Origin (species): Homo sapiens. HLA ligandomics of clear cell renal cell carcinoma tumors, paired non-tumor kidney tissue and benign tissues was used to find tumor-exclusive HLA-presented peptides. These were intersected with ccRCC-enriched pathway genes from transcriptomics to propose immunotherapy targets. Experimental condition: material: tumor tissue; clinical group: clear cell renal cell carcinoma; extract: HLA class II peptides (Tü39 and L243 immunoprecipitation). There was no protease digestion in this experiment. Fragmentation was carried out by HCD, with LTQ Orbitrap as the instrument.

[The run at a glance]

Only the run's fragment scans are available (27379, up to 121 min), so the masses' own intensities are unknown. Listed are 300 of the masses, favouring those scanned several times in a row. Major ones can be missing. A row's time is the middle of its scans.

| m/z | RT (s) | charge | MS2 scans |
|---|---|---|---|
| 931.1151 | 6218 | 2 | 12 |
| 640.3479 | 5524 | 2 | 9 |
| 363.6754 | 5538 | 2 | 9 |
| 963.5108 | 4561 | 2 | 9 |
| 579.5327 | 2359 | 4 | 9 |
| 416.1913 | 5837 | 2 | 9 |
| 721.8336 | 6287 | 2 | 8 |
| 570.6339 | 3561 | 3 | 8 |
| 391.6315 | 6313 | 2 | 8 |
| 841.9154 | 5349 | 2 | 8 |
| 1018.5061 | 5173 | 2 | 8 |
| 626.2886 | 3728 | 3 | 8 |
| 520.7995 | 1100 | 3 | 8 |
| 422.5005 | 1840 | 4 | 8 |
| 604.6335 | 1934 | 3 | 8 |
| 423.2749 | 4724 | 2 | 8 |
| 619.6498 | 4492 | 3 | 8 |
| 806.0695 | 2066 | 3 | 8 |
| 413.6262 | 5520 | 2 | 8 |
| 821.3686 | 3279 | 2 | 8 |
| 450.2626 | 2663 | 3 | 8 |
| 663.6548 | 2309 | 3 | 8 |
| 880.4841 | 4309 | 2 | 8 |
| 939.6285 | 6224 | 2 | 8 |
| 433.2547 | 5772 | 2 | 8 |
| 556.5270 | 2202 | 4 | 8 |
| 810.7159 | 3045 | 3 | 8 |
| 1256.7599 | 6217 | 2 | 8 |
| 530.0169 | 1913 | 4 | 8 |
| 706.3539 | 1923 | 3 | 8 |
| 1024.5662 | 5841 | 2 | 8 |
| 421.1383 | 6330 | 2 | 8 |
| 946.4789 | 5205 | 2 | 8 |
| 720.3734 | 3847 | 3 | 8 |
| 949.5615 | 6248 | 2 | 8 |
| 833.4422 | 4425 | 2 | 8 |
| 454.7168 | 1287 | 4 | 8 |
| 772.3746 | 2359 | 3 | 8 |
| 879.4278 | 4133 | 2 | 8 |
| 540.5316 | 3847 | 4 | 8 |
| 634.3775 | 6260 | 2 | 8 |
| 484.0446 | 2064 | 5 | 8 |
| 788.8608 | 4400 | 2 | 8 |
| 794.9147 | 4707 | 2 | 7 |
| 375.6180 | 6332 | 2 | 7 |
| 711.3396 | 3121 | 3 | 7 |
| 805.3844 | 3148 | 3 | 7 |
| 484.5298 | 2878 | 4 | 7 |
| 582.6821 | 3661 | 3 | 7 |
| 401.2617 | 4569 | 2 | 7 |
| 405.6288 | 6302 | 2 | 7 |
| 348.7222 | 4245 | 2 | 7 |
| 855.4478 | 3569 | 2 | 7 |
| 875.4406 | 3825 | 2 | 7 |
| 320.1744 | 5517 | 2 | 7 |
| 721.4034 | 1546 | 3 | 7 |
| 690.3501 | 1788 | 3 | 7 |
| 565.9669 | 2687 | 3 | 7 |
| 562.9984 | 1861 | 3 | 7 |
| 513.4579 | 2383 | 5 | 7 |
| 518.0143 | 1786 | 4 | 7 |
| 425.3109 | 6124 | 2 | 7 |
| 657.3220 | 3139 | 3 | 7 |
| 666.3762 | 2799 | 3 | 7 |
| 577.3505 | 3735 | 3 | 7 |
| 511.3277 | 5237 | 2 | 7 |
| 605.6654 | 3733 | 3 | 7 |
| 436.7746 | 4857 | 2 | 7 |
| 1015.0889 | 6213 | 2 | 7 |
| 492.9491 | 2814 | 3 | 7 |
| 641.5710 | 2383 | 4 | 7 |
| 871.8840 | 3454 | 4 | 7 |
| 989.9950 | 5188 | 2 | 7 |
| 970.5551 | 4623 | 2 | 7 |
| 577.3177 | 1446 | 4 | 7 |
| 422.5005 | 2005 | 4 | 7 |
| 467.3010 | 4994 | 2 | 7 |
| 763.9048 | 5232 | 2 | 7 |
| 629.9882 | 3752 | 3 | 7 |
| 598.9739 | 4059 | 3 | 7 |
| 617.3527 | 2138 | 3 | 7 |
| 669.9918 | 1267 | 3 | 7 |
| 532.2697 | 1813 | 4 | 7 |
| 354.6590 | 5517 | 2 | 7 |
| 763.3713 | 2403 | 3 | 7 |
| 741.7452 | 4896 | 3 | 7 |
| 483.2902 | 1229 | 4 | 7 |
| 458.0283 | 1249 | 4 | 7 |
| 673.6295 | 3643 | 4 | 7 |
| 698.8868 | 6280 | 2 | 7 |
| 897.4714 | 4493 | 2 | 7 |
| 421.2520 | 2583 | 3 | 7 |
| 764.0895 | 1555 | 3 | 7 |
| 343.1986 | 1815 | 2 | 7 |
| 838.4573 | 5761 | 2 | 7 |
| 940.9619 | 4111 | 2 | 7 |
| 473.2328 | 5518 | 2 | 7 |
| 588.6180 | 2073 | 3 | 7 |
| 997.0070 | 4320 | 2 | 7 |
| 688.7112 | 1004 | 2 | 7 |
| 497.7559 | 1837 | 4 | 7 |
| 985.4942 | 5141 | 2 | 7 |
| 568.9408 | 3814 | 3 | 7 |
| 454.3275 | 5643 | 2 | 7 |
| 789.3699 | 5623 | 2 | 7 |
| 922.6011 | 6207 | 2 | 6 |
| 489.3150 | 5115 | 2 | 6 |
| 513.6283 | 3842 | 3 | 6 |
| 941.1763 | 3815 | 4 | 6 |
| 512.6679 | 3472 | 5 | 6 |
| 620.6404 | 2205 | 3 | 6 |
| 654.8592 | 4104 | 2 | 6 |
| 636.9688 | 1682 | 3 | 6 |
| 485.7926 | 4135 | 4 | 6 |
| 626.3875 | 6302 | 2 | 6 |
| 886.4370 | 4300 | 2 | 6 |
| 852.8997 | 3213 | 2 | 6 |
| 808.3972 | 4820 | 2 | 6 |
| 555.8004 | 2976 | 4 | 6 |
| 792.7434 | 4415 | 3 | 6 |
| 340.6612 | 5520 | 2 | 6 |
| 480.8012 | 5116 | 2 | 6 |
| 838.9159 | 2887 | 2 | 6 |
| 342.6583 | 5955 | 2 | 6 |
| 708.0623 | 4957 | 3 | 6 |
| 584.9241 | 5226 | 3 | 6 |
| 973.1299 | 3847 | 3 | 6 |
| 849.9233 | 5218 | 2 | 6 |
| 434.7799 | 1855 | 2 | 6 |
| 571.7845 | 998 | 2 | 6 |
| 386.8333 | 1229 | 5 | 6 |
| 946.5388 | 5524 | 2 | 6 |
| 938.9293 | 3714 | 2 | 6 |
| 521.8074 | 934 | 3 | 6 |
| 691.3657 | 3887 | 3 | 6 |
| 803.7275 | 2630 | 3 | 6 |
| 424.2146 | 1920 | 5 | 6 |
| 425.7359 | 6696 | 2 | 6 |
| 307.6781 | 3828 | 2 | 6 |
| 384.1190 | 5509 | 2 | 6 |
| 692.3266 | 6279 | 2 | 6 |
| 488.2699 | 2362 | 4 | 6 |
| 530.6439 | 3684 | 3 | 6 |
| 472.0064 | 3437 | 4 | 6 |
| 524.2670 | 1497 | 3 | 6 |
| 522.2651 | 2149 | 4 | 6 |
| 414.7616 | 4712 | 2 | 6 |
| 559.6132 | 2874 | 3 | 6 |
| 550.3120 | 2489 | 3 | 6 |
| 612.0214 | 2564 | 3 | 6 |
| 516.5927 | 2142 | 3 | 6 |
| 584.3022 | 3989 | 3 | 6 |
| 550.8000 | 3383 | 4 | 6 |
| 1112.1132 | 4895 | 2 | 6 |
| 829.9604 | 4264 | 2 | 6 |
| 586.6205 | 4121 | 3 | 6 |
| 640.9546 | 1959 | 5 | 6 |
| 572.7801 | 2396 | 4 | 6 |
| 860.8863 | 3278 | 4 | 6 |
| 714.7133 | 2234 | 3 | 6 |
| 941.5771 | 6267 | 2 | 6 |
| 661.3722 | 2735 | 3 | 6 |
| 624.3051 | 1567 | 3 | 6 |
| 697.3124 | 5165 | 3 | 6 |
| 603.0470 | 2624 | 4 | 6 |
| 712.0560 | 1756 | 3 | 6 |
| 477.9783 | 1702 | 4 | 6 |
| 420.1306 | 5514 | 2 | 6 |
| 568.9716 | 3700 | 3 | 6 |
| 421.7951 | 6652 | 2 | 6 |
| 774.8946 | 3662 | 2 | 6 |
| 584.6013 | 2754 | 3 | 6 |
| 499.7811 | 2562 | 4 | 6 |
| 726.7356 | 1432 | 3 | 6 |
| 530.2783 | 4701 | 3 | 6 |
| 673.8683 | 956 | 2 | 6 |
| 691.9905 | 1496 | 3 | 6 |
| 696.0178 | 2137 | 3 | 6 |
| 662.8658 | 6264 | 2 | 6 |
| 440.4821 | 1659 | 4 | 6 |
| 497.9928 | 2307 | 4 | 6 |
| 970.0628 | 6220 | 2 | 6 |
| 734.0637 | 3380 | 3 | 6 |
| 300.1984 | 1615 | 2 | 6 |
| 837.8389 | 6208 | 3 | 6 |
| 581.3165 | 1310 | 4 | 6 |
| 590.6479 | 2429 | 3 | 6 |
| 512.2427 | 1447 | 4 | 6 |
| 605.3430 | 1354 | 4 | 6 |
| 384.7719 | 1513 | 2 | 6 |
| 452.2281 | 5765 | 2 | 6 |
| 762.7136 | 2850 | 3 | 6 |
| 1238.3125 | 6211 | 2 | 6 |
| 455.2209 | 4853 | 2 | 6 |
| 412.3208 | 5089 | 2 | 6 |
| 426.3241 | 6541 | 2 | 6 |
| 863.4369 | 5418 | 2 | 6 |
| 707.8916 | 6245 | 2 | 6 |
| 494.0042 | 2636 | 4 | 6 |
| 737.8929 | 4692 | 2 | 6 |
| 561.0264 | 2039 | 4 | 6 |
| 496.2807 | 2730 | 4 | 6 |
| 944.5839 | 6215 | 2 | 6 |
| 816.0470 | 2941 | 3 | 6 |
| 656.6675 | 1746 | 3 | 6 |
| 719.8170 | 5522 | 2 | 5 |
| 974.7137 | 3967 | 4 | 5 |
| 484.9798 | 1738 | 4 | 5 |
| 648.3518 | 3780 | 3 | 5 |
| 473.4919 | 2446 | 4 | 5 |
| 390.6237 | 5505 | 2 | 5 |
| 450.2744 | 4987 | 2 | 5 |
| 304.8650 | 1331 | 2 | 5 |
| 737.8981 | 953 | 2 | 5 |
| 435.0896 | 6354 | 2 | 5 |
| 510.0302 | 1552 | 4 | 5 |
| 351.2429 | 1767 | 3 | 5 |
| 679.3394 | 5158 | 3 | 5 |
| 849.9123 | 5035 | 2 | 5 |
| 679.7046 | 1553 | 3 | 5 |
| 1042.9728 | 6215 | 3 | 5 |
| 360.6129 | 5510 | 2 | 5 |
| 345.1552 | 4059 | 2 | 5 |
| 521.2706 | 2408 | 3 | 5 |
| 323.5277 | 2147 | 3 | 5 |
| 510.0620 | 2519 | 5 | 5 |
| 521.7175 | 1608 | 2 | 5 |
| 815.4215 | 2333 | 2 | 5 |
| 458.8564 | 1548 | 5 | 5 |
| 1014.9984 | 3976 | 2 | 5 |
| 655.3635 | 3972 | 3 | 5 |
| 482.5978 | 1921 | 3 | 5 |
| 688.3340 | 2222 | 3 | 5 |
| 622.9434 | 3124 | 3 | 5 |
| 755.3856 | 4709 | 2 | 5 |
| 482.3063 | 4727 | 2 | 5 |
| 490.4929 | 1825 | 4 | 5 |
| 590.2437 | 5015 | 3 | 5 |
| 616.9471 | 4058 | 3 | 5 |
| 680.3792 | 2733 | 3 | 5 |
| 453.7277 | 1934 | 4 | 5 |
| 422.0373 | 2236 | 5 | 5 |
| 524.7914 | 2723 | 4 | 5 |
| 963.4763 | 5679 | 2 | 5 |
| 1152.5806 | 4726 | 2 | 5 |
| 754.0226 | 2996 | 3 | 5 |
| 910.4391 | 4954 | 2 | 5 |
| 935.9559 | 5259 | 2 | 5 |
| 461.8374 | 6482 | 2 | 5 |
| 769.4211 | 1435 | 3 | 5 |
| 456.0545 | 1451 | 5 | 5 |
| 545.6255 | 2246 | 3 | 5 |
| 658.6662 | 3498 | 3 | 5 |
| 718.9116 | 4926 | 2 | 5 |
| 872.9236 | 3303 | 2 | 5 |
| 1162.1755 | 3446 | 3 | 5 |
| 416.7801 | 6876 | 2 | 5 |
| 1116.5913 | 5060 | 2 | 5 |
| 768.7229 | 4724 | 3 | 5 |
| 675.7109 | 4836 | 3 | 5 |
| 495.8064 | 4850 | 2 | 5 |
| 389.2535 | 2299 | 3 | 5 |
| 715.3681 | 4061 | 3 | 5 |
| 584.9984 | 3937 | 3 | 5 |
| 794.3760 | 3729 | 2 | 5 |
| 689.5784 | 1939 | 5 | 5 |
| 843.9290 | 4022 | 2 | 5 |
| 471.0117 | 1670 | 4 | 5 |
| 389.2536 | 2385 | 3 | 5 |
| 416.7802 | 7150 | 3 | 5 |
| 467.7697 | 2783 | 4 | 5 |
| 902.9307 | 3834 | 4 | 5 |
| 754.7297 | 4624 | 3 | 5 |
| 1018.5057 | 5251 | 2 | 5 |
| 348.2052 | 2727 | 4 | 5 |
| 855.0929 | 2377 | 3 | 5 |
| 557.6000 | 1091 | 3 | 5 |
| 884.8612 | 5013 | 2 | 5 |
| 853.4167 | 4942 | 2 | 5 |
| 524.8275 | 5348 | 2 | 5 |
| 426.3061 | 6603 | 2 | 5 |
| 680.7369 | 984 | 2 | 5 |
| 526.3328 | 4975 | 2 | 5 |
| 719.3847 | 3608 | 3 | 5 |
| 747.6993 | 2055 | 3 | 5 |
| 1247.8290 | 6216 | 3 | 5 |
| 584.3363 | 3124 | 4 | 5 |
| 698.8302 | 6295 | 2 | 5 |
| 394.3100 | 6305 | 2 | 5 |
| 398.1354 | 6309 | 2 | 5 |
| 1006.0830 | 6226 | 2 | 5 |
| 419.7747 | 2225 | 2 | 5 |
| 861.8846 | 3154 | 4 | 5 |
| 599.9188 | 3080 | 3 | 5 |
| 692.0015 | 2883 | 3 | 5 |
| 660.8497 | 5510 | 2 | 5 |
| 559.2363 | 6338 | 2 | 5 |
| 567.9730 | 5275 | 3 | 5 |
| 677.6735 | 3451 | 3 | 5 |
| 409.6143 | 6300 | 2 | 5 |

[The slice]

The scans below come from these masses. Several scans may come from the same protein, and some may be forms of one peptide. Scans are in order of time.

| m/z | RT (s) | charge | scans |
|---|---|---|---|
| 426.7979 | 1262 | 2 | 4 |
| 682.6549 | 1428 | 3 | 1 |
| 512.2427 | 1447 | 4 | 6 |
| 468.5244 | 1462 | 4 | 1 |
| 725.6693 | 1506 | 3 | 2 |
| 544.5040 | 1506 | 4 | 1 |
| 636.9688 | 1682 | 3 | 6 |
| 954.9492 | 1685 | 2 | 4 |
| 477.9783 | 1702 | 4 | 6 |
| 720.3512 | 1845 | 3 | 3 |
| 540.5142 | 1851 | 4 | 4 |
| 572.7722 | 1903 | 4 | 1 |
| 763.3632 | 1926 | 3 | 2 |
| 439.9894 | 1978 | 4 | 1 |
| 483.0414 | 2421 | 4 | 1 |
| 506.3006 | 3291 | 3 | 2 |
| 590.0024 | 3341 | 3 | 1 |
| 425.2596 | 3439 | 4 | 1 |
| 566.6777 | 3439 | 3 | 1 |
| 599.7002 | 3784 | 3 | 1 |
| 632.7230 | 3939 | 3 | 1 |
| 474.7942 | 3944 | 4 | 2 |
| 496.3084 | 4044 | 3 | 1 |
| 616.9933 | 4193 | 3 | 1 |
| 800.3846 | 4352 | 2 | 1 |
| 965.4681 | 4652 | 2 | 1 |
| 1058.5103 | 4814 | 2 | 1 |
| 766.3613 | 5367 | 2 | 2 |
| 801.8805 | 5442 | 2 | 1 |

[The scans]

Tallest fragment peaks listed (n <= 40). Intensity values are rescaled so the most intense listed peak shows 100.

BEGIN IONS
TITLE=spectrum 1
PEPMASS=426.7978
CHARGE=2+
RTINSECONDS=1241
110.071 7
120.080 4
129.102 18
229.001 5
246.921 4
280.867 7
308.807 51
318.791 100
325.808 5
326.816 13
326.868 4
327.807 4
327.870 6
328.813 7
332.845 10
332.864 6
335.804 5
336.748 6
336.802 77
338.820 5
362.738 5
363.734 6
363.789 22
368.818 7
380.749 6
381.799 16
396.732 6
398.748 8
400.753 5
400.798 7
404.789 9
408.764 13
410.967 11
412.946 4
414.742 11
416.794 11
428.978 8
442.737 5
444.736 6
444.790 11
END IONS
Proposed sequence: no peptide assigned

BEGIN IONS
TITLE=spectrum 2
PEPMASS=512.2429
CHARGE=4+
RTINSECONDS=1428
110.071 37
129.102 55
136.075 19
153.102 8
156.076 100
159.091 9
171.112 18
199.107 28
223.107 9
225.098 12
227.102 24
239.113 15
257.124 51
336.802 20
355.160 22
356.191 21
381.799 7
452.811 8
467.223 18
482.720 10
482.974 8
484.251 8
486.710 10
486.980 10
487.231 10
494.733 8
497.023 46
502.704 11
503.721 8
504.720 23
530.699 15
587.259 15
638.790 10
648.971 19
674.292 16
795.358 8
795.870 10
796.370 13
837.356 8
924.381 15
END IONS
Proposed sequence: TPEQWKSHKSYSCQVTH (99%)
From: Immunoglobulin lambda constant 3 (IGLC3, P0DOY3)
Matched peaks: y1 (156.076), y2 (257.124), y3 (356.191), y4 (484.251), y5 (587.259), y6 (674.292), y7 (837.356), y8 (924.381), y11 2+ (638.790), y13 2+ (795.870), y16 3+ (648.971), y16 4+ (486.980), b2 (199.107), b12 3+ (487.231), y2-H2O (239.113), y4-NH3 (467.223), a2 (171.112), SH internal (225.098), PE internal (227.102), PEQ internal (355.160), Imm-H (110.071), Imm-Y (136.075), Imm-W (159.091), y13 2+ isotope (796.370)

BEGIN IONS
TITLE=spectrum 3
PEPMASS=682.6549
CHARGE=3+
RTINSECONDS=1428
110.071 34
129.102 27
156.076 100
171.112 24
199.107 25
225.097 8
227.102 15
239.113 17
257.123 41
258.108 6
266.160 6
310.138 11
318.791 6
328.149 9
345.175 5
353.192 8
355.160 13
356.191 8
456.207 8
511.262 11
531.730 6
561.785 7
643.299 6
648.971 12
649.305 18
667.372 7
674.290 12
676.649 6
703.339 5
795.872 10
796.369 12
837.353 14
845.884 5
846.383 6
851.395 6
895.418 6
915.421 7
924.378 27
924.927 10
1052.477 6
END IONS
Same neutral mass as scan 2, in a different charge state and at about the same time. Recurring here: scan 2's y1, y2, y3, y6, y7, y8, y13 2+ and y16 3+.
Proposed sequence: TPEQWKSHKSYSCQVTH (99%)
From: Immunoglobulin lambda constant 3 (IGLC3, P0DOY3)
Matched peaks: y1 (156.076), y2 (257.123), y3 (356.191), y6 (674.290), y7 (837.353), y8 (924.378), y9 (1052.477), y13 2+ (795.872), y16 3+ (648.971), b2 (199.107), b3 (328.149), b4 (456.207), b9 2+ (561.785), b14 2+ (845.884), b15 2+ (895.418), y2-H2O (239.113), y14-NH3 2+ (851.395), y15-H2O 2+ (915.421), b3-H2O (310.138), a2 (171.112), prec-H2O 3+ (676.649), SH internal (225.097), PE internal (227.102), EQ internal (258.108), HK internal (266.160), KSH internal (353.192), PEQ internal (355.160), Imm-H (110.071), y16 3+ isotope (649.305), y13 2+ isotope (796.369), b14 2+ isotope (846.383)

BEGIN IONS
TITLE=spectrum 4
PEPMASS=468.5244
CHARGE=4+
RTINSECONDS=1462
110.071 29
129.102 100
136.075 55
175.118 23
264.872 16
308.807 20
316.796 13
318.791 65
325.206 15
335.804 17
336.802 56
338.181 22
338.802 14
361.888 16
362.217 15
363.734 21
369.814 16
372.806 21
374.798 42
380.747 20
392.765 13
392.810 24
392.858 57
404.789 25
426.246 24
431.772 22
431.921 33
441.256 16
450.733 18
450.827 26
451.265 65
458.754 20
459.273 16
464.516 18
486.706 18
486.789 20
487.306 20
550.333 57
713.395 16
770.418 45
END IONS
Proposed sequence: RRLGYKAKQGYVIYR (99%)
From: Large ribosomal subunit protein eL15 (RPL15, P61313)
Matched peaks: y1 (175.118), y2 (338.181), y3 (451.265), y4 (550.333), y5 (713.395), y6 (770.418), b8 2+ (487.306), b8 3+ (325.206), b11 3+ (441.256), Imm-Y (136.075)

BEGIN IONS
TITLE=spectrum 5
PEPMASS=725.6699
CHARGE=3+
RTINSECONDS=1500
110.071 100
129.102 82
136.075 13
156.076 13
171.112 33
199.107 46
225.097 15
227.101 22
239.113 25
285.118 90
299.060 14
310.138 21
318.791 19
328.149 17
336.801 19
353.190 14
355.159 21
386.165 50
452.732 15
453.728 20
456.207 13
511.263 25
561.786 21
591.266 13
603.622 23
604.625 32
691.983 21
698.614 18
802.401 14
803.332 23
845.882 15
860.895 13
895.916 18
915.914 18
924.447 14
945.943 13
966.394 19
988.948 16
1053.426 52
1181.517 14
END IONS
Against scan 3, the neutral mass is about 129.05 Da heavier. Shared peaks include scan 3's b2, b3, b4, b9 2+ and b14 2+. Shifted by that mass: that scan's y1 to 285.118 (y2 here), y2 to 386.165 (y3 here), y6 to 803.332 (y7 here), y7 to 966.394 (y8 here), y8 to 1053.426 (y9 here).
Proposed sequence: TPEQWKSHKSYSCQVTHE (99%)
From: Immunoglobulin lambda constant 3 (IGLC3, P0DOY3)
Matched peaks: y2 (285.118), y3 (386.165), y7 (803.332), y8 (966.394), y9 (1053.426), y10 (1181.517), y10 2+ (591.266), y16 2+ (988.948), y17 3+ (691.983), b2 (199.107), b3 (328.149), b4 (456.207), b9 2+ (561.786), b14 2+ (845.882), b16 2+ (945.943), y15-NH3 2+ (915.914), b3-H2O (310.138), a2 (171.112), SH internal (225.097), PE internal (227.101), TH internal (239.113), KSH internal (353.190), PEQ internal (355.159), Imm-H (110.071), Imm-Y (136.075)

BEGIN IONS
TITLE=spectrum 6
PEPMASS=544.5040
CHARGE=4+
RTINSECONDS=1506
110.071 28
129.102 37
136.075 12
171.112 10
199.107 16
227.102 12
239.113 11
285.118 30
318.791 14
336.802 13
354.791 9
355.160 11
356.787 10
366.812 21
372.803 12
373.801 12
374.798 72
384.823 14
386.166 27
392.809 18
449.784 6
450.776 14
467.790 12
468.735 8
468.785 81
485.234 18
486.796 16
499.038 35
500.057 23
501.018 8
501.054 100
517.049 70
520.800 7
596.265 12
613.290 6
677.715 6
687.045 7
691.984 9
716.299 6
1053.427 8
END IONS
The same neutral mass as scan 5, at another charge and at about the same time. Shared peaks include that scan's b2, y2, y3, y9 and y17 3+.
Proposed sequence: TPEQWKSHKSYSCQVTHE (90%)
From: Immunoglobulin lambda constant 3 (IGLC3, P0DOY3)
Matched peaks: y2 (285.118), y3 (386.166), y4 (485.234), y5 (613.290), y6 (716.299), y9 (1053.427), y17 3+ (691.984), b2 (199.107), y5-NH3 (596.265), a2 (171.112), PEQ internal (355.160), Imm-H (110.071), Imm-Y (136.075)

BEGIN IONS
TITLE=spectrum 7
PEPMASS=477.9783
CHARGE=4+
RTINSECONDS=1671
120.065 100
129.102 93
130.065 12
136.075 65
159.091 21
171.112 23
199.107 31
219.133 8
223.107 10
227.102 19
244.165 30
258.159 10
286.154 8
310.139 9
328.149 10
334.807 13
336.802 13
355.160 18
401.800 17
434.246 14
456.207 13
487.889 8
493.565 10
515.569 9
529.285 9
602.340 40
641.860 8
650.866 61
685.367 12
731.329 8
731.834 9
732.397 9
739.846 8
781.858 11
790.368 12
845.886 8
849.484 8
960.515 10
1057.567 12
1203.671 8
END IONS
Compared with scan 2, the neutral mass is about 137.06 Da lighter. The peaks in common include that scan's b2. Moved by the same mass: that scan's y2 to 120.065 (y1 here), y3 to 219.133 (y2 here).
Proposed sequence: TPEQWKSHKSYSCQVT (90%)
From: Immunoglobulin lambda constant 3 (IGLC3, P0DOY3)
Matched peaks: y1 (120.065), y2 (219.133), b2 (199.107), b3 (328.149), b4 (456.207), b13 2+ (781.858), b14 2+ (845.886), b3-H2O (310.139), a2 (171.112), PEQ internal (355.160), Imm-Y (136.075), Imm-W (159.091)

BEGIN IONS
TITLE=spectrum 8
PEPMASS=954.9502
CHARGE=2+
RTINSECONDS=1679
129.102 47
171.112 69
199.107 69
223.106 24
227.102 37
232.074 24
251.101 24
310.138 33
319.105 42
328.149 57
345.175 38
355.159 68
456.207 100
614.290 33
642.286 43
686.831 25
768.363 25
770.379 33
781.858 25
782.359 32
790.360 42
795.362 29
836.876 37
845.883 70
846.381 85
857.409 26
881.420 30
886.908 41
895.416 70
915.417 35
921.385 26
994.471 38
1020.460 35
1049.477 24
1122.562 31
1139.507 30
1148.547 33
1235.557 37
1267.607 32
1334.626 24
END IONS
The same neutral mass as scan 7, at another charge and at about the same time. Recurring here: scan 7's b2, b3, b4, b13 2+ and b14 2+.
Proposed sequence: TPEQWKSHKSYSCQVT (99%)
From: Immunoglobulin lambda constant 3 (IGLC3, P0DOY3)
Matched peaks: y8 (915.417), y10 (1139.507), y11 (1267.607), b2 (199.107), b3 (328.149), b4 (456.207), b5 (642.286), b6 (770.379), b7 (857.409), b8 (994.471), b9 (1122.562), b11 2+ (686.831), b13 2+ (781.858), b14 2+ (845.883), b15 2+ (895.416), b3-H2O (310.138), b14-H2O 2+ (836.876), b15-NH3 2+ (886.908), a2 (171.112), a5 (614.290), SY-CO internal (223.106), PE internal (227.102), CQ internal (232.074), SY internal (251.101), SCQ internal (319.105), PEQ internal (355.159), b13 2+ isotope (782.359), b14 2+ isotope (846.381)

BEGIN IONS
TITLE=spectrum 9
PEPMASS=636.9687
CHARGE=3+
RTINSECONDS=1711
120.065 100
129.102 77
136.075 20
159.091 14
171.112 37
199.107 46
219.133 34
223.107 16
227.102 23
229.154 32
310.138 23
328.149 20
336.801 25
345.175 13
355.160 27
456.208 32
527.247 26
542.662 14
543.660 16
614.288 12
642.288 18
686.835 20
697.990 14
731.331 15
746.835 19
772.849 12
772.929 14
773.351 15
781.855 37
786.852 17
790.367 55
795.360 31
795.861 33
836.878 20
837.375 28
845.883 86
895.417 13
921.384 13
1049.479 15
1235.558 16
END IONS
Same neutral mass as scan 7, at another charge. Shared peaks include scan 7's b2, b3, b4, b13 2+, b14 2+, y1 and y2.
Proposed sequence: TPEQWKSHKSYSCQVT (99%)
From: Immunoglobulin lambda constant 3 (IGLC3, P0DOY3)
Matched peaks: y1 (120.065), y2 (219.133), b2 (199.107), b3 (328.149), b4 (456.208), b5 (642.288), b11 2+ (686.835), b13 2+ (781.855), b14 2+ (845.883), b15 2+ (895.417), b3-H2O (310.138), b13-H2O 2+ (772.849), b14-H2O 2+ (836.878), b14-NH3 2+ (837.375), a2 (171.112), a5 (614.288), PE internal (227.102), PEQ internal (355.160), Imm-Y (136.075), Imm-W (159.091), b13-H2O 2+ isotope (773.351)

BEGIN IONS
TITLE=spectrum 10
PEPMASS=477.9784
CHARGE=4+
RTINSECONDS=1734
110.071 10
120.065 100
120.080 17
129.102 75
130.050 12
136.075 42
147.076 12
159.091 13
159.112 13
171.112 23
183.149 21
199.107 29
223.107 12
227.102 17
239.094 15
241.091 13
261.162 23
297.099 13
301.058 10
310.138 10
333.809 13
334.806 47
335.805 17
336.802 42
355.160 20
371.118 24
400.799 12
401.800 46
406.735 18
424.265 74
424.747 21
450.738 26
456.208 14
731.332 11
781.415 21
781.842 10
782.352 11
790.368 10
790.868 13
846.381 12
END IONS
Same neutral mass as scan 9, in a different charge state and at about the same time. Recurring here: scan 9's b2, b4, b13 2+ and y1.
Proposed sequence: TPEQWKSHKSYSCQVT (90%)
From: Immunoglobulin lambda constant 3 (IGLC3, P0DOY3)
Matched peaks: y1 (120.065), b2 (199.107), b4 (456.208), b13 2+ (781.842), b3-H2O (310.138), a2 (171.112), PEQ internal (355.160), Imm-H (110.071), Imm-Y (136.075), Imm-W (159.091)

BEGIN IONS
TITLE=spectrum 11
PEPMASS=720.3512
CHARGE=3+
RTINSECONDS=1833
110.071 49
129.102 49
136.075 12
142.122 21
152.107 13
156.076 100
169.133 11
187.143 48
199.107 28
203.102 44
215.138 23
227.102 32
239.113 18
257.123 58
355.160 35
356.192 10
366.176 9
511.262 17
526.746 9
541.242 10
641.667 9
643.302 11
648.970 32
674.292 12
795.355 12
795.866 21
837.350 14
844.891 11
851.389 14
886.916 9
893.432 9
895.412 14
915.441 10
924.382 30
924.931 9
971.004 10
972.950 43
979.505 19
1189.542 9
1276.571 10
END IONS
Compared with scan 3, this peptide measures about 113.09 Da heavier. Shared peaks include that scan's y1, y2, y3, y6, y7, y8, y13 2+ and y16 3+.
Proposed sequence: LTPEQWKSHKSYSCQVTH (99%)
From: Immunoglobulin lambda constant 3 (IGLC3, P0DOY3)
Matched peaks: y1 (156.076), y2 (257.123), y3 (356.192), y6 (674.292), y7 (837.350), y8 (924.382), y9 2+ (526.746), y10 (1189.542), y11 (1276.571), y13 2+ (795.866), y16 2+ (972.950), y16 3+ (648.970), b2 (215.138), y2-H2O (239.113), y14-NH3 2+ (851.389), b15-H2O 2+ (893.432), a2 (187.143), TP internal (199.107), PE internal (227.102), PEQ internal (355.160), PEQW internal (541.242), Imm-H (110.071), Imm-Y (136.075)

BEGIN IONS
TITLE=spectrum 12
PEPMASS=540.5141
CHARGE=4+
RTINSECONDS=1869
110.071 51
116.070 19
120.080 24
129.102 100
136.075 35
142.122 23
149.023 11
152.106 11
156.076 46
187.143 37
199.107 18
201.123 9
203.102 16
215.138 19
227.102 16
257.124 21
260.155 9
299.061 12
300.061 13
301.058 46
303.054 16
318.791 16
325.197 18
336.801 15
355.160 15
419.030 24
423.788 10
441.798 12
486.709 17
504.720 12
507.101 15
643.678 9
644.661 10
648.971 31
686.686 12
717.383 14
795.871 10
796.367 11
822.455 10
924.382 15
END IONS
Same neutral mass as scan 11, in a different charge state. Recurring here: scan 11's b2, y1, y2, y8, y13 2+ and y16 3+.
Proposed sequence: LTPEQWKSHKSYSCQVTH (90%)
From: Immunoglobulin lambda constant 3 (IGLC3, P0DOY3)
Matched peaks: y1 (156.076), y2 (257.124), y8 (924.382), y13 2+ (795.871), y16 3+ (648.971), b2 (215.138), a2 (187.143), PEQ internal (355.160), Imm-H (110.071), Imm-Y (136.075), y13 2+ isotope (796.367)

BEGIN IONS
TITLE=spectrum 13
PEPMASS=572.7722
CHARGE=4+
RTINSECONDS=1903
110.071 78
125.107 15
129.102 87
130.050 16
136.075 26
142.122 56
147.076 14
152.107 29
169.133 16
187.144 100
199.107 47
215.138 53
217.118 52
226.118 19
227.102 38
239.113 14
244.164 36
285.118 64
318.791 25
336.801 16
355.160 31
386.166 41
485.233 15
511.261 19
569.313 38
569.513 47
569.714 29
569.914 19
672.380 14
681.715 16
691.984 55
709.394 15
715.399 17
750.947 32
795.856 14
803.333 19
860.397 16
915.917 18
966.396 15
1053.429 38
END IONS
Compared with scan 5, the neutral mass is about 113.07 Da heavier. The peaks in common include that scan's y2, y3, y7, y8, y9 and y17 3+.
Proposed sequence: LTPEQWKSHKSYSCQVTHE (90%)
From: Immunoglobulin lambda constant 3 (IGLC3, P0DOY3)
Matched peaks: y2 (285.118), y3 (386.166), y4 (485.233), y7 (803.333), y8 (966.396), y9 (1053.429), y14 2+ (860.397), y17 3+ (691.984), b2 (215.138), y1-H2O (130.050), y15-NH3 2+ (915.917), a2 (187.144), TP internal (199.107), PE internal (227.102), TH internal (239.113), PEQ internal (355.160), Imm-H (110.071), Imm-Y (136.075)

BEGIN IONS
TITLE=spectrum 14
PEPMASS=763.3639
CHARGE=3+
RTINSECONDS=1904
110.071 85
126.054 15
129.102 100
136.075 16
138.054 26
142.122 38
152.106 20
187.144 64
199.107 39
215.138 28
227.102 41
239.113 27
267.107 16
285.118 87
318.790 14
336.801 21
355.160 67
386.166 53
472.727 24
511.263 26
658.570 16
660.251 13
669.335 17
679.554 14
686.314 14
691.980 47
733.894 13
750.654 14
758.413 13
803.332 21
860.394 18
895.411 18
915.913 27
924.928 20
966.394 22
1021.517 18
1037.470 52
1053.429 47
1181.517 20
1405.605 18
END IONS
Same neutral mass as scan 13, in a different charge state and at about the same time. Shared peaks include that scan's b2, y2, y3, y7, y8, y9, y14 2+ and y17 3+.
Proposed sequence: LTPEQWKSHKSYSCQVTHE (99%)
From: Immunoglobulin lambda constant 3 (IGLC3, P0DOY3)
Matched peaks: y2 (285.118), y3 (386.166), y7 (803.332), y8 (966.394), y9 (1053.429), y10 (1181.517), y12 (1405.605), y14 2+ (860.394), y17 2+ (1037.470), y17 3+ (691.980), b2 (215.138), y2-H2O (267.107), y15-NH3 2+ (915.913), a2 (187.144), TP internal (199.107), PE internal (227.102), TH internal (239.113), PEQ internal (355.160), PEQWK internal (669.335), Imm-H (110.071), Imm-Y (136.075)

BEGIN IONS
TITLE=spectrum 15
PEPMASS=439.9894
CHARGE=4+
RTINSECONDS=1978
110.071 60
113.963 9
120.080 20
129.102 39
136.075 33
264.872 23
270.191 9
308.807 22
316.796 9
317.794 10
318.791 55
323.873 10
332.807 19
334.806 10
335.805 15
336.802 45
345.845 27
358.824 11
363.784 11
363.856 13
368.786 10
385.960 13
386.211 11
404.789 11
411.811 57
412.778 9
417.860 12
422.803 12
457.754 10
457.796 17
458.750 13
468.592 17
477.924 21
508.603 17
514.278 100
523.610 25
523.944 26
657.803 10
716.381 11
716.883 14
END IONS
Proposed sequence: RLPSYRSWRTQHIG (60%) / another sequence or form (40%)
From: Receptor-type tyrosine-protein phosphatase C (PTPRC, P08575), if the peptide is right
Matched peaks: b2 (270.191), b11 2+ (716.381), b11 3+ (477.924), b12 3+ (523.610), Imm-H (110.071), Imm-Y (136.075), b12 3+ isotope (523.944), b11 2+ isotope (716.883)

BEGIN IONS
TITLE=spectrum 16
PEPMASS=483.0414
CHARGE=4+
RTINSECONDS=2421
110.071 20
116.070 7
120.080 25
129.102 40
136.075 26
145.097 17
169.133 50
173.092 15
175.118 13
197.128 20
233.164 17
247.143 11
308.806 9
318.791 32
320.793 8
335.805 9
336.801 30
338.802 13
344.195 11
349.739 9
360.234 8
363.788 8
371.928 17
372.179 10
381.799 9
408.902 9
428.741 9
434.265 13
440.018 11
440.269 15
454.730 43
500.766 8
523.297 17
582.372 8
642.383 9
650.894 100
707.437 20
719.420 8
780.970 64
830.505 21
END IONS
Proposed sequence: ATPVFIPLRSKPVYGKR (99%)
From: Kynurenine--oxoglutarate transaminase 3 (KYAT3, Q6YP21)
Matched peaks: y1 (175.118), y3 (360.234), y4 (523.297), y6 (719.420), y11 2+ (650.894), y11 3+ (434.265), y12 2+ (707.437), y13 2+ (780.970), y14 2+ (830.505), y15 4+ (440.018), b2 (173.092), y11-NH3 2+ (642.383), a2 (145.097), PV-CO internal (169.133), PV internal (197.128), VF internal (247.143), PVF internal (344.195), PLRSK internal (582.372), Imm-F (120.080), Imm-Y (136.075), y15 4+ isotope (440.269)

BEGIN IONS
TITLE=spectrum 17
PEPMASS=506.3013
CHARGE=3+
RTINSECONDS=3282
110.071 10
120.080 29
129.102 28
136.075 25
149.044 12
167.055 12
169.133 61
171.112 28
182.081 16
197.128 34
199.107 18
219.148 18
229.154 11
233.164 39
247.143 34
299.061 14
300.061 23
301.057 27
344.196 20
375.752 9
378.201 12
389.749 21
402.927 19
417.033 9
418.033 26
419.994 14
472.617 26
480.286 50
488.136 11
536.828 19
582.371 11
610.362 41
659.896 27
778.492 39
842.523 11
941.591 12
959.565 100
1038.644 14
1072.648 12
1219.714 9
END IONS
Proposed sequence: TPVFIPLRSKPVY (99%)
From: Kynurenine--oxoglutarate transaminase 3 (KYAT3, Q6YP21)
Matched peaks: y1 (182.081), y3 (378.201), y8 (959.565), y8 2+ (480.286), y9 (1072.648), y9 2+ (536.828), y10 (1219.714), y10 2+ (610.362), y11 2+ (659.896), y12 3+ (472.617), b2 (199.107), a2 (171.112), PV-CO internal (169.133), PV internal (197.128), VF-CO internal (219.148), VF internal (247.143), PVF internal (344.196), PLRSK internal (582.371), Imm-F (120.080), Imm-Y (136.075)

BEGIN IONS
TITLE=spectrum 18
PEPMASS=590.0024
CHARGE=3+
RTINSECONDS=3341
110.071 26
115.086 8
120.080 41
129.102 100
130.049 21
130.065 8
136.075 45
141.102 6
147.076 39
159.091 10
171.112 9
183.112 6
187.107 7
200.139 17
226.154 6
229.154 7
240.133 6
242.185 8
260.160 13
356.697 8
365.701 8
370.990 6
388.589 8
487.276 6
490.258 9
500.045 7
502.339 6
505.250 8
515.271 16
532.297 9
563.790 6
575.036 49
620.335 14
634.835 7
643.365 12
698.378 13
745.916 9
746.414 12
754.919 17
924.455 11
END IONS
Proposed sequence: RATWKSNYFLKIIQ (90%)
From: Putative ribosomal protein uL10-like (RPLP0P6, Q8NHW5) (or a close relative)
Matched peaks: y1 (147.076), y2 (260.160), b4 (515.271), b5 (643.365), b6 2+ (365.701), b11 2+ (698.378), b12 2+ (754.919), y1-NH3 (130.049), b6-H2O 2+ (356.697), b12-H2O 2+ (745.916), b12-NH3 2+ (746.414), a4 (487.276), LK internal (242.185), FLKI internal (502.339), Imm-F (120.080), Imm-Y (136.075), Imm-W (159.091)

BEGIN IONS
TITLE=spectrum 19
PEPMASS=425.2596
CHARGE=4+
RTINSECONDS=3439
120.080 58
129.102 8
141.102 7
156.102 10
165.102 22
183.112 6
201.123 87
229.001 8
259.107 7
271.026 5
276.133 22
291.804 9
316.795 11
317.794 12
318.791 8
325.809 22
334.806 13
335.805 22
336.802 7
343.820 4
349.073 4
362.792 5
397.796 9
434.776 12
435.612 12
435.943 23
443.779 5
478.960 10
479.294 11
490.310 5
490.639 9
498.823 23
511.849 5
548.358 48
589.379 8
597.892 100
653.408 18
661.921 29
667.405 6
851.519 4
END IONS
Proposed sequence: DIFQVVKALRKARPG (99%)
From: Receptor-type tyrosine-protein phosphatase C (PTPRC, P08575)
Matched peaks: y3 2+ (165.102), y8 2+ (434.776), y9 2+ (498.823), y10 2+ (548.358), y11 2+ (597.892), y12 2+ (661.921), y13 3+ (490.639), y6-NH3 (667.405), y8-NH3 (851.519), y9-NH3 2+ (490.310), y11-NH3 2+ (589.379), y12-NH3 2+ (653.408), a2 (201.123), FQ internal (276.133), Imm-F (120.080)

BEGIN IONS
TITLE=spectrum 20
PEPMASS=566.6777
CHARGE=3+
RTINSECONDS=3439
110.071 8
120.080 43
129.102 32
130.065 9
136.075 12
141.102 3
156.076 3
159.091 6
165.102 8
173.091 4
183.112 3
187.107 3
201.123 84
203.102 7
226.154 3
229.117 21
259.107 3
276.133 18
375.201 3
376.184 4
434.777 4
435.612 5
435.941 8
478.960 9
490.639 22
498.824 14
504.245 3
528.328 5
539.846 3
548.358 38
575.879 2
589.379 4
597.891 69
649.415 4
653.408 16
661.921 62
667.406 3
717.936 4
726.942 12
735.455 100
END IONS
Same neutral mass as scan 19, in a different charge state and at about the same time. The peaks in common include scan 19's y3 2+, y8 2+, y9 2+, y10 2+, y11 2+, y12 2+ and y13 3+.
Proposed sequence: DIFQVVKALRKARPG (99%)
From: Receptor-type tyrosine-protein phosphatase C (PTPRC, P08575)
Matched peaks: y2 (173.091), y3 2+ (165.102), y5 (528.328), y8 2+ (434.777), y9 2+ (498.824), y10 2+ (548.358), y11 2+ (597.891), y12 2+ (661.921), y13 2+ (735.455), y13 3+ (490.639), b2 (229.117), b3 (376.184), b4 (504.245), y10-NH3 2+ (539.846), y11-NH3 2+ (589.379), y12-NH3 2+ (653.408), y13-NH3 2+ (726.942), a2 (201.123), FQ internal (276.133), FQV internal (375.201), Imm-F (120.080)

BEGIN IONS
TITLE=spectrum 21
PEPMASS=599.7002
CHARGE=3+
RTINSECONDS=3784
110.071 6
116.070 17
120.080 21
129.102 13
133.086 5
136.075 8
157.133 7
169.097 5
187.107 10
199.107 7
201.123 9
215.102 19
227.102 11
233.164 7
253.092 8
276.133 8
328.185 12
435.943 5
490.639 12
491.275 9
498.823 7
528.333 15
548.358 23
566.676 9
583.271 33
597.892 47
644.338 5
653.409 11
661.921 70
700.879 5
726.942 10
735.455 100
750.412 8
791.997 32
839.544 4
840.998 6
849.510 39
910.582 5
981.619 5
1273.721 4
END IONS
Compared with scan 20, the neutral mass is about 99.07 Da heavier. The peaks in common include scan 20's y9 2+, y10 2+, y11 2+, y12 2+, y13 2+ and y13 3+. Shifted by that mass: scan 20's b2 to 328.185 (b3 here).
Proposed sequence: VDIFQVVKALRKARPG (99%)
From: Receptor-type tyrosine-protein phosphatase C (PTPRC, P08575)
Matched peaks: y9 2+ (498.823), y10 2+ (548.358), y11 2+ (597.892), y12 2+ (661.921), y13 2+ (735.455), y13 3+ (490.639), y14 2+ (791.997), y14 3+ (528.333), y15 2+ (849.510), y15 3+ (566.676), b2 (215.102), b3 (328.185), y12-NH3 2+ (653.409), y13-NH3 2+ (726.942), y15-NH3 2+ (840.998), a2 (187.107), FQ internal (276.133), Imm-F (120.080)

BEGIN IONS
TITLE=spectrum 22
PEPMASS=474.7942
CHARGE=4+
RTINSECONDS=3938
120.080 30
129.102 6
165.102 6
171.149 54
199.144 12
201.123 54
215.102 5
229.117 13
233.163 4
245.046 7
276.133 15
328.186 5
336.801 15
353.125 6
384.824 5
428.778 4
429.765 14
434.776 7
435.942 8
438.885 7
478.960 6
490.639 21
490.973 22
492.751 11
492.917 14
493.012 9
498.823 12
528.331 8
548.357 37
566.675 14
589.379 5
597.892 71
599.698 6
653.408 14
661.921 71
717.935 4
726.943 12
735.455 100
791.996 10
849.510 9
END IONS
Against scan 21, the neutral mass is about 99.07 Da heavier. Shared peaks include scan 21's y10 2+, y11 2+, y12 2+, y13 2+, y13 3+, y14 2+, y15 2+ and y15 3+.
Proposed sequence: VVDIFQVVKALRKARPG (99%)
From: Receptor-type tyrosine-protein phosphatase C (PTPRC, P08575)
Matched peaks: y3 2+ (165.102), y8 2+ (434.776), y9 2+ (498.823), y10 2+ (548.357), y11 2+ (597.892), y12 2+ (661.921), y13 2+ (735.455), y13 3+ (490.639), y14 2+ (791.996), y15 2+ (849.510), y15 3+ (566.675), y16 3+ (599.698), b2 (199.144), y11-NH3 2+ (589.379), y12-NH3 2+ (653.408), y13-NH3 2+ (726.943), a2 (171.149), DI-CO internal (201.123), VD internal (215.102), DI internal (229.117), FQ internal (276.133), VDI internal (328.186), Imm-F (120.080), y13 3+ isotope (490.973)

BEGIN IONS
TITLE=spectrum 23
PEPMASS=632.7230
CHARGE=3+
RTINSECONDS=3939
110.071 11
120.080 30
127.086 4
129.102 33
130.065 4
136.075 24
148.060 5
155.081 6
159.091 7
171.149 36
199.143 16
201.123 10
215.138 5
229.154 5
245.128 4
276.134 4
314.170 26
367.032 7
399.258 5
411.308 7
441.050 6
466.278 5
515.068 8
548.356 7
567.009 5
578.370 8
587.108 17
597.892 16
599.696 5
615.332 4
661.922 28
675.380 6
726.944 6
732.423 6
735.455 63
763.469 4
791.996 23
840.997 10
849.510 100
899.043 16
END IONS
Same neutral mass as scan 22, at another charge and at about the same time. The peaks in common include that scan's b2, y10 2+, y11 2+, y12 2+, y13 2+, y14 2+, y15 2+ and y16 3+.
Proposed sequence: VVDIFQVVKALRKARPG (99%)
From: Receptor-type tyrosine-protein phosphatase C (PTPRC, P08575)
Matched peaks: y7 2+ (399.258), y10 2+ (548.356), y11 2+ (597.892), y12 2+ (661.922), y13 2+ (735.455), y14 2+ (791.996), y15 2+ (849.510), y16 2+ (899.043), y16 3+ (599.696), b2 (199.143), b3 (314.170), y2-H2O (155.081), y13-NH3 2+ (726.944), y15-NH3 2+ (840.997), a2 (171.149), FQ internal (276.134), Imm-F (120.080)

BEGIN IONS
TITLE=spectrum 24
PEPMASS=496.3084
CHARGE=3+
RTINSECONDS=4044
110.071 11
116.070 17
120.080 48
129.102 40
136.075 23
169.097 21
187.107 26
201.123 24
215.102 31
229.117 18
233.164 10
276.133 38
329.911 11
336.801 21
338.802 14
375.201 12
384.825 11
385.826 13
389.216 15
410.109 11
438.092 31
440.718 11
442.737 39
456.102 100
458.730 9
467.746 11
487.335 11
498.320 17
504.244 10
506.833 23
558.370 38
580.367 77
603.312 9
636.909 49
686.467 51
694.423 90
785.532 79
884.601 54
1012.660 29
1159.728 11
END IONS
Relative to scan 21, the neutral mass is about 310.18 Da lighter. Recurring here: scan 21's b2. Moved by the same mass, divided by the ion's charge: scan 21's y12 2+ to 506.833 (y9 2+ here), y13 2+ to 580.367 (y10 2+ here), y14 2+ to 636.909 (y11 2+ here), y15 2+ to 694.423 (y12 2+ here).
Proposed sequence: VDIFQVVKALRKA (99%)
From: Receptor-type tyrosine-protein phosphatase C (PTPRC, P08575)
Matched peaks: y4 (487.335), y5 (558.370), y6 (686.467), y7 (785.532), y8 (884.601), y9 (1012.660), y9 2+ (506.833), y10 (1159.728), y10 2+ (580.367), y11 2+ (636.909), y12 2+ (694.423), b2 (215.102), b5 (603.312), y2-NH3 (201.123), y9-NH3 2+ (498.320), a2 (187.107), DI internal (229.117), FQ internal (276.133), FQV internal (375.201), IFQ internal (389.216), DIFQ internal (504.244), Imm-F (120.080)

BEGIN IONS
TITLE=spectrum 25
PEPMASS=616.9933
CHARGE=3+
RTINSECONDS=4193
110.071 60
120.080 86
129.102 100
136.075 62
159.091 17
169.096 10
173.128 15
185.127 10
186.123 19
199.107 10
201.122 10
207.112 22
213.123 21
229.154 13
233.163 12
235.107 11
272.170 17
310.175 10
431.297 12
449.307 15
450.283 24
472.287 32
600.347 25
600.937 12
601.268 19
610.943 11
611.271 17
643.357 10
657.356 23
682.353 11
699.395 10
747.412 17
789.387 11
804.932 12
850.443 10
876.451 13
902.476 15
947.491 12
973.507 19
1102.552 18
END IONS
Proposed sequence: ADEGRLFLAEFQSIPR (90%)
From: Receptor-type tyrosine-protein phosphatase C (PTPRC, P08575)
Matched peaks: y2 (272.170), y4 (472.287), y5 (600.347), y6 (747.412), y7 (876.451), y8 (947.491), b7 (789.387), b8 (902.476), b9 (973.507), b10 (1102.552), Imm-F (120.080)

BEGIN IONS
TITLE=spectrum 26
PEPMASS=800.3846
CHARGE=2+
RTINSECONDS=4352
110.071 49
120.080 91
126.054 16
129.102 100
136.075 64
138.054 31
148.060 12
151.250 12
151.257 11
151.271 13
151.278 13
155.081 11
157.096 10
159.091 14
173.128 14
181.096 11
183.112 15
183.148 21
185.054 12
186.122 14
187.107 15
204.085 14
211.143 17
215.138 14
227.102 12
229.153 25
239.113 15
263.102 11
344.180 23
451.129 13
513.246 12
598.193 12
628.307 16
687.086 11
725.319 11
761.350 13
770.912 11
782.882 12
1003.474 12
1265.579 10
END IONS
Proposed sequence: KEGNPAEINVERDE (60%) / another sequence or form (40%)
From: Serrate RNA effector molecule homolog (SRRT, Q9BXP5), if the peptide is right
Matched peaks: y1 (148.060), y6 (761.350), y8 (1003.474)

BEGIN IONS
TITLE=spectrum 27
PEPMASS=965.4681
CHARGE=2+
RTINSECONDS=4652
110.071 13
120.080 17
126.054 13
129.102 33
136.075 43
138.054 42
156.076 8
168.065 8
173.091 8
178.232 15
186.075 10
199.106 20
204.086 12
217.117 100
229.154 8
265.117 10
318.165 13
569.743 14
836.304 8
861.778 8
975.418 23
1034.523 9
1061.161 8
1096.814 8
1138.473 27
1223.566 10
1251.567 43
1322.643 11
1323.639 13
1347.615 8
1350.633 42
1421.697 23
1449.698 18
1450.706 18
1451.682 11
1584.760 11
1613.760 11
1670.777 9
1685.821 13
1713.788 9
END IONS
Proposed sequence: DNEMRVTEYLVVYTPT (90%)
From: Tenascin (TNC, P24821)
Matched peaks: y2 (217.117), y3 (318.165), b8 (975.418), b9 (1138.473), b9 2+ (569.743), b10 (1251.567), b11 (1350.633), b12 (1449.698), y2-H2O (199.106), a10 (1223.566), a11 (1322.643), a12 (1421.697), YT internal (265.117), Imm-Y (136.075), a11 isotope (1323.639), b12 isotope (1450.706)

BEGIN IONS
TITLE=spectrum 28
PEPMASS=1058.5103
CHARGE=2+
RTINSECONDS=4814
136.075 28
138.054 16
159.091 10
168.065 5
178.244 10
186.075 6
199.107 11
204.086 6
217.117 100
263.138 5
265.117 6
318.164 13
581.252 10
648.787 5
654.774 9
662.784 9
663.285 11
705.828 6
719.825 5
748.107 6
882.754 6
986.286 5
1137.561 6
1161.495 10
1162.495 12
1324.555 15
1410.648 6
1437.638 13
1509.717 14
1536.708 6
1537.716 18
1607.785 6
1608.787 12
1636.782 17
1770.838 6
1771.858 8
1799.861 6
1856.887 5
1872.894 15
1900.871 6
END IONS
Against scan 27, the neutral mass is about 186.08 Da heavier. Recurring here: that scan's y2 and y3. Shifted by that mass, divided by the ion's charge: that scan's b8 to 1161.495 (b9 here), b9 to 1324.555 (b10 here), b9 2+ to 662.784 (b10 2+ here), b10 to 1437.638 (b11 here), b11 to 1536.708 (b12 here).
Proposed sequence: WDNEMRVTEYLVVYTPT (90%)
From: Tenascin (TNC, P24821)
Matched peaks: y2 (217.117), y3 (318.164), b9 (1161.495), b9 2+ (581.252), b10 (1324.555), b10 2+ (662.784), b11 (1437.638), b12 (1536.708), y2-H2O (199.107), VY internal (263.138), YT internal (265.117), Imm-Y (136.075), Imm-W (159.091), b10 2+ isotope (663.285), b9 isotope (1162.495)

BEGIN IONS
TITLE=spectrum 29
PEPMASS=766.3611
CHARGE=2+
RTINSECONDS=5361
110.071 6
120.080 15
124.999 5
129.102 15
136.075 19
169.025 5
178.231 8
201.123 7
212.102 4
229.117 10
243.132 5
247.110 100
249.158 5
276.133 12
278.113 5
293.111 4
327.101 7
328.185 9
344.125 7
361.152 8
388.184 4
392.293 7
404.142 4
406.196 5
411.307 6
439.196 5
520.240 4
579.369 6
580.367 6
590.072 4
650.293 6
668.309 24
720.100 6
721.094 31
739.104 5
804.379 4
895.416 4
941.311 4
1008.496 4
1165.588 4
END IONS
Proposed sequence: LDVFQYELYNPM (99%)
From: Neutral alpha-glucosidase AB (GANAB, Q14697)
Matched peaks: y2 (247.110), y3 (361.152), b2 (229.117), b3 (328.185), b7 (895.416), b8 (1008.496), y3-NH3 (344.125), a2 (201.123), NP internal (212.102), EL internal (243.132), FQ internal (276.133), YN internal (278.113), YE internal (293.111), YEL-H2O internal (388.184), YEL internal (406.196), FQY internal (439.196), ELYN internal (520.240), Imm-F (120.080), Imm-Y (136.075)

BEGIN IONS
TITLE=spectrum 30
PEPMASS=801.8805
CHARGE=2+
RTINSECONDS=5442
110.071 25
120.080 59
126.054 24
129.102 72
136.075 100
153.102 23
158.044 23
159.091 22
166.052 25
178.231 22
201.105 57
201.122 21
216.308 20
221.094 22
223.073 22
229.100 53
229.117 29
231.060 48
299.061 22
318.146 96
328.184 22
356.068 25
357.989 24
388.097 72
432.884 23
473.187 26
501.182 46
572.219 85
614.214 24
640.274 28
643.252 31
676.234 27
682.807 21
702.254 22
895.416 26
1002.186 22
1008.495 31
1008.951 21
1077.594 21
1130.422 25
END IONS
Against scan 29, the neutral mass is about 71.04 Da heavier. The peaks in common include scan 29's b2, b3, b7 and b8. Moved by the same mass: scan 29's y2 to 318.146 (y3 here).
Proposed sequence: LDVFQYELYNPMA (99%)
From: Neutral alpha-glucosidase AB (GANAB, Q14697)
Matched peaks: y2 (221.094), y3 (318.146), b2 (229.117), b3 (328.184), b7 (895.416), b8 (1008.495), a2 (201.122), Imm-F (120.080), Imm-Y (136.075)

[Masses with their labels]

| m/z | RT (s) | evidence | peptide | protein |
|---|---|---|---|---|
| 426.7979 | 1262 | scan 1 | unlabelled | - |
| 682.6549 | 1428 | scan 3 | TPEQWKSHKSYSCQVTH | IGLC3 |
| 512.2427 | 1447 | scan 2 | TPEQWKSHKSYSCQVTH | IGLC3 |
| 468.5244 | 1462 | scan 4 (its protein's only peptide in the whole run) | RRLGYKAKQGYVIYR | RPL15 (rests on one peptide) |
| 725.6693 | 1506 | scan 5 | TPEQWKSHKSYSCQVTHE | IGLC3 |
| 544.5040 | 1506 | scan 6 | TPEQWKSHKSYSCQVTHE | IGLC3 |
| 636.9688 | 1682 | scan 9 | TPEQWKSHKSYSCQVT | IGLC3 |
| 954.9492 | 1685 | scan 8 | TPEQWKSHKSYSCQVT | IGLC3 |
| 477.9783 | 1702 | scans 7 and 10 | TPEQWKSHKSYSCQVT | IGLC3 |
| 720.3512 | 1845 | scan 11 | LTPEQWKSHKSYSCQVTH | IGLC3 |
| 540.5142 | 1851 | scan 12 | LTPEQWKSHKSYSCQVTH | IGLC3 |
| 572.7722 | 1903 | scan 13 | LTPEQWKSHKSYSCQVTHE | IGLC3 |
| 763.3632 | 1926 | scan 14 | LTPEQWKSHKSYSCQVTHE | IGLC3 |
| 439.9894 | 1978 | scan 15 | RLPSYRSWRTQHIG (uncertain) | PTPRC, if the peptide is right |
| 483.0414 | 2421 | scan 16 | ATPVFIPLRSKPVYGKR | KYAT3 |
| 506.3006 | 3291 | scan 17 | TPVFIPLRSKPVY | KYAT3 |
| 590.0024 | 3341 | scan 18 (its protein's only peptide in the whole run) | RATWKSNYFLKIIQ | RPLP0P6 (or a close relative) (rests on one peptide) |
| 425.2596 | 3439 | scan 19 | DIFQVVKALRKARPG | PTPRC |
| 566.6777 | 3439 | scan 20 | DIFQVVKALRKARPG | PTPRC |
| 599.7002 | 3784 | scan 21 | VDIFQVVKALRKARPG | PTPRC |
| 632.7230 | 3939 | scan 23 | VVDIFQVVKALRKARPG | PTPRC |
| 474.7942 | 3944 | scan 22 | VVDIFQVVKALRKARPG | PTPRC |
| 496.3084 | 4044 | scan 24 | VDIFQVVKALRKA | PTPRC |
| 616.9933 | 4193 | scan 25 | ADEGRLFLAEFQSIPR | PTPRC |
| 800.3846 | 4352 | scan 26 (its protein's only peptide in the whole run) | KEGNPAEINVERDE (uncertain) | SRRT, if the peptide is right (rests on one peptide) |
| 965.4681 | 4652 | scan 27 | DNEMRVTEYLVVYTPT | TNC |
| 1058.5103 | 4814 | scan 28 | WDNEMRVTEYLVVYTPT | TNC |
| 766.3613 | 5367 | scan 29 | LDVFQYELYNPM | GANAB |
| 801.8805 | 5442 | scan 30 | LDVFQYELYNPMA | GANAB |

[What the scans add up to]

- Scans 2, 3, 5, 6, 7, 8, 9, 10, 11, 12, 13 and 14: 5 peptides of Immunoglobulin lambda constant 3 (IGLC3, P0DOY3). These scans cover residues 74-92 of its 106 residues.
- Scans 16 and 17: 2 peptides of Kynurenine--oxoglutarate transaminase 3 (KYAT3, Q6YP21). These scans cover residues 171-187 of its 454 residues.
- Scans 19, 20, 21, 22, 23, 24 and 25: 5 peptides of Receptor-type tyrosine-protein phosphatase C (PTPRC, P08575). These scans cover residues 647-662 and 1194-1210 of its 1306 residues. Scan 15 may belong here too.
- Scans 27 and 28: 2 peptides of Tenascin (TNC, P24821). These scans cover residues 643-659 of its 2201 residues.
- Scans 29 and 30: 2 peptides of Neutral alpha-glucosidase AB (GANAB, Q14697). These scans cover residues 282-294 of its 944 residues.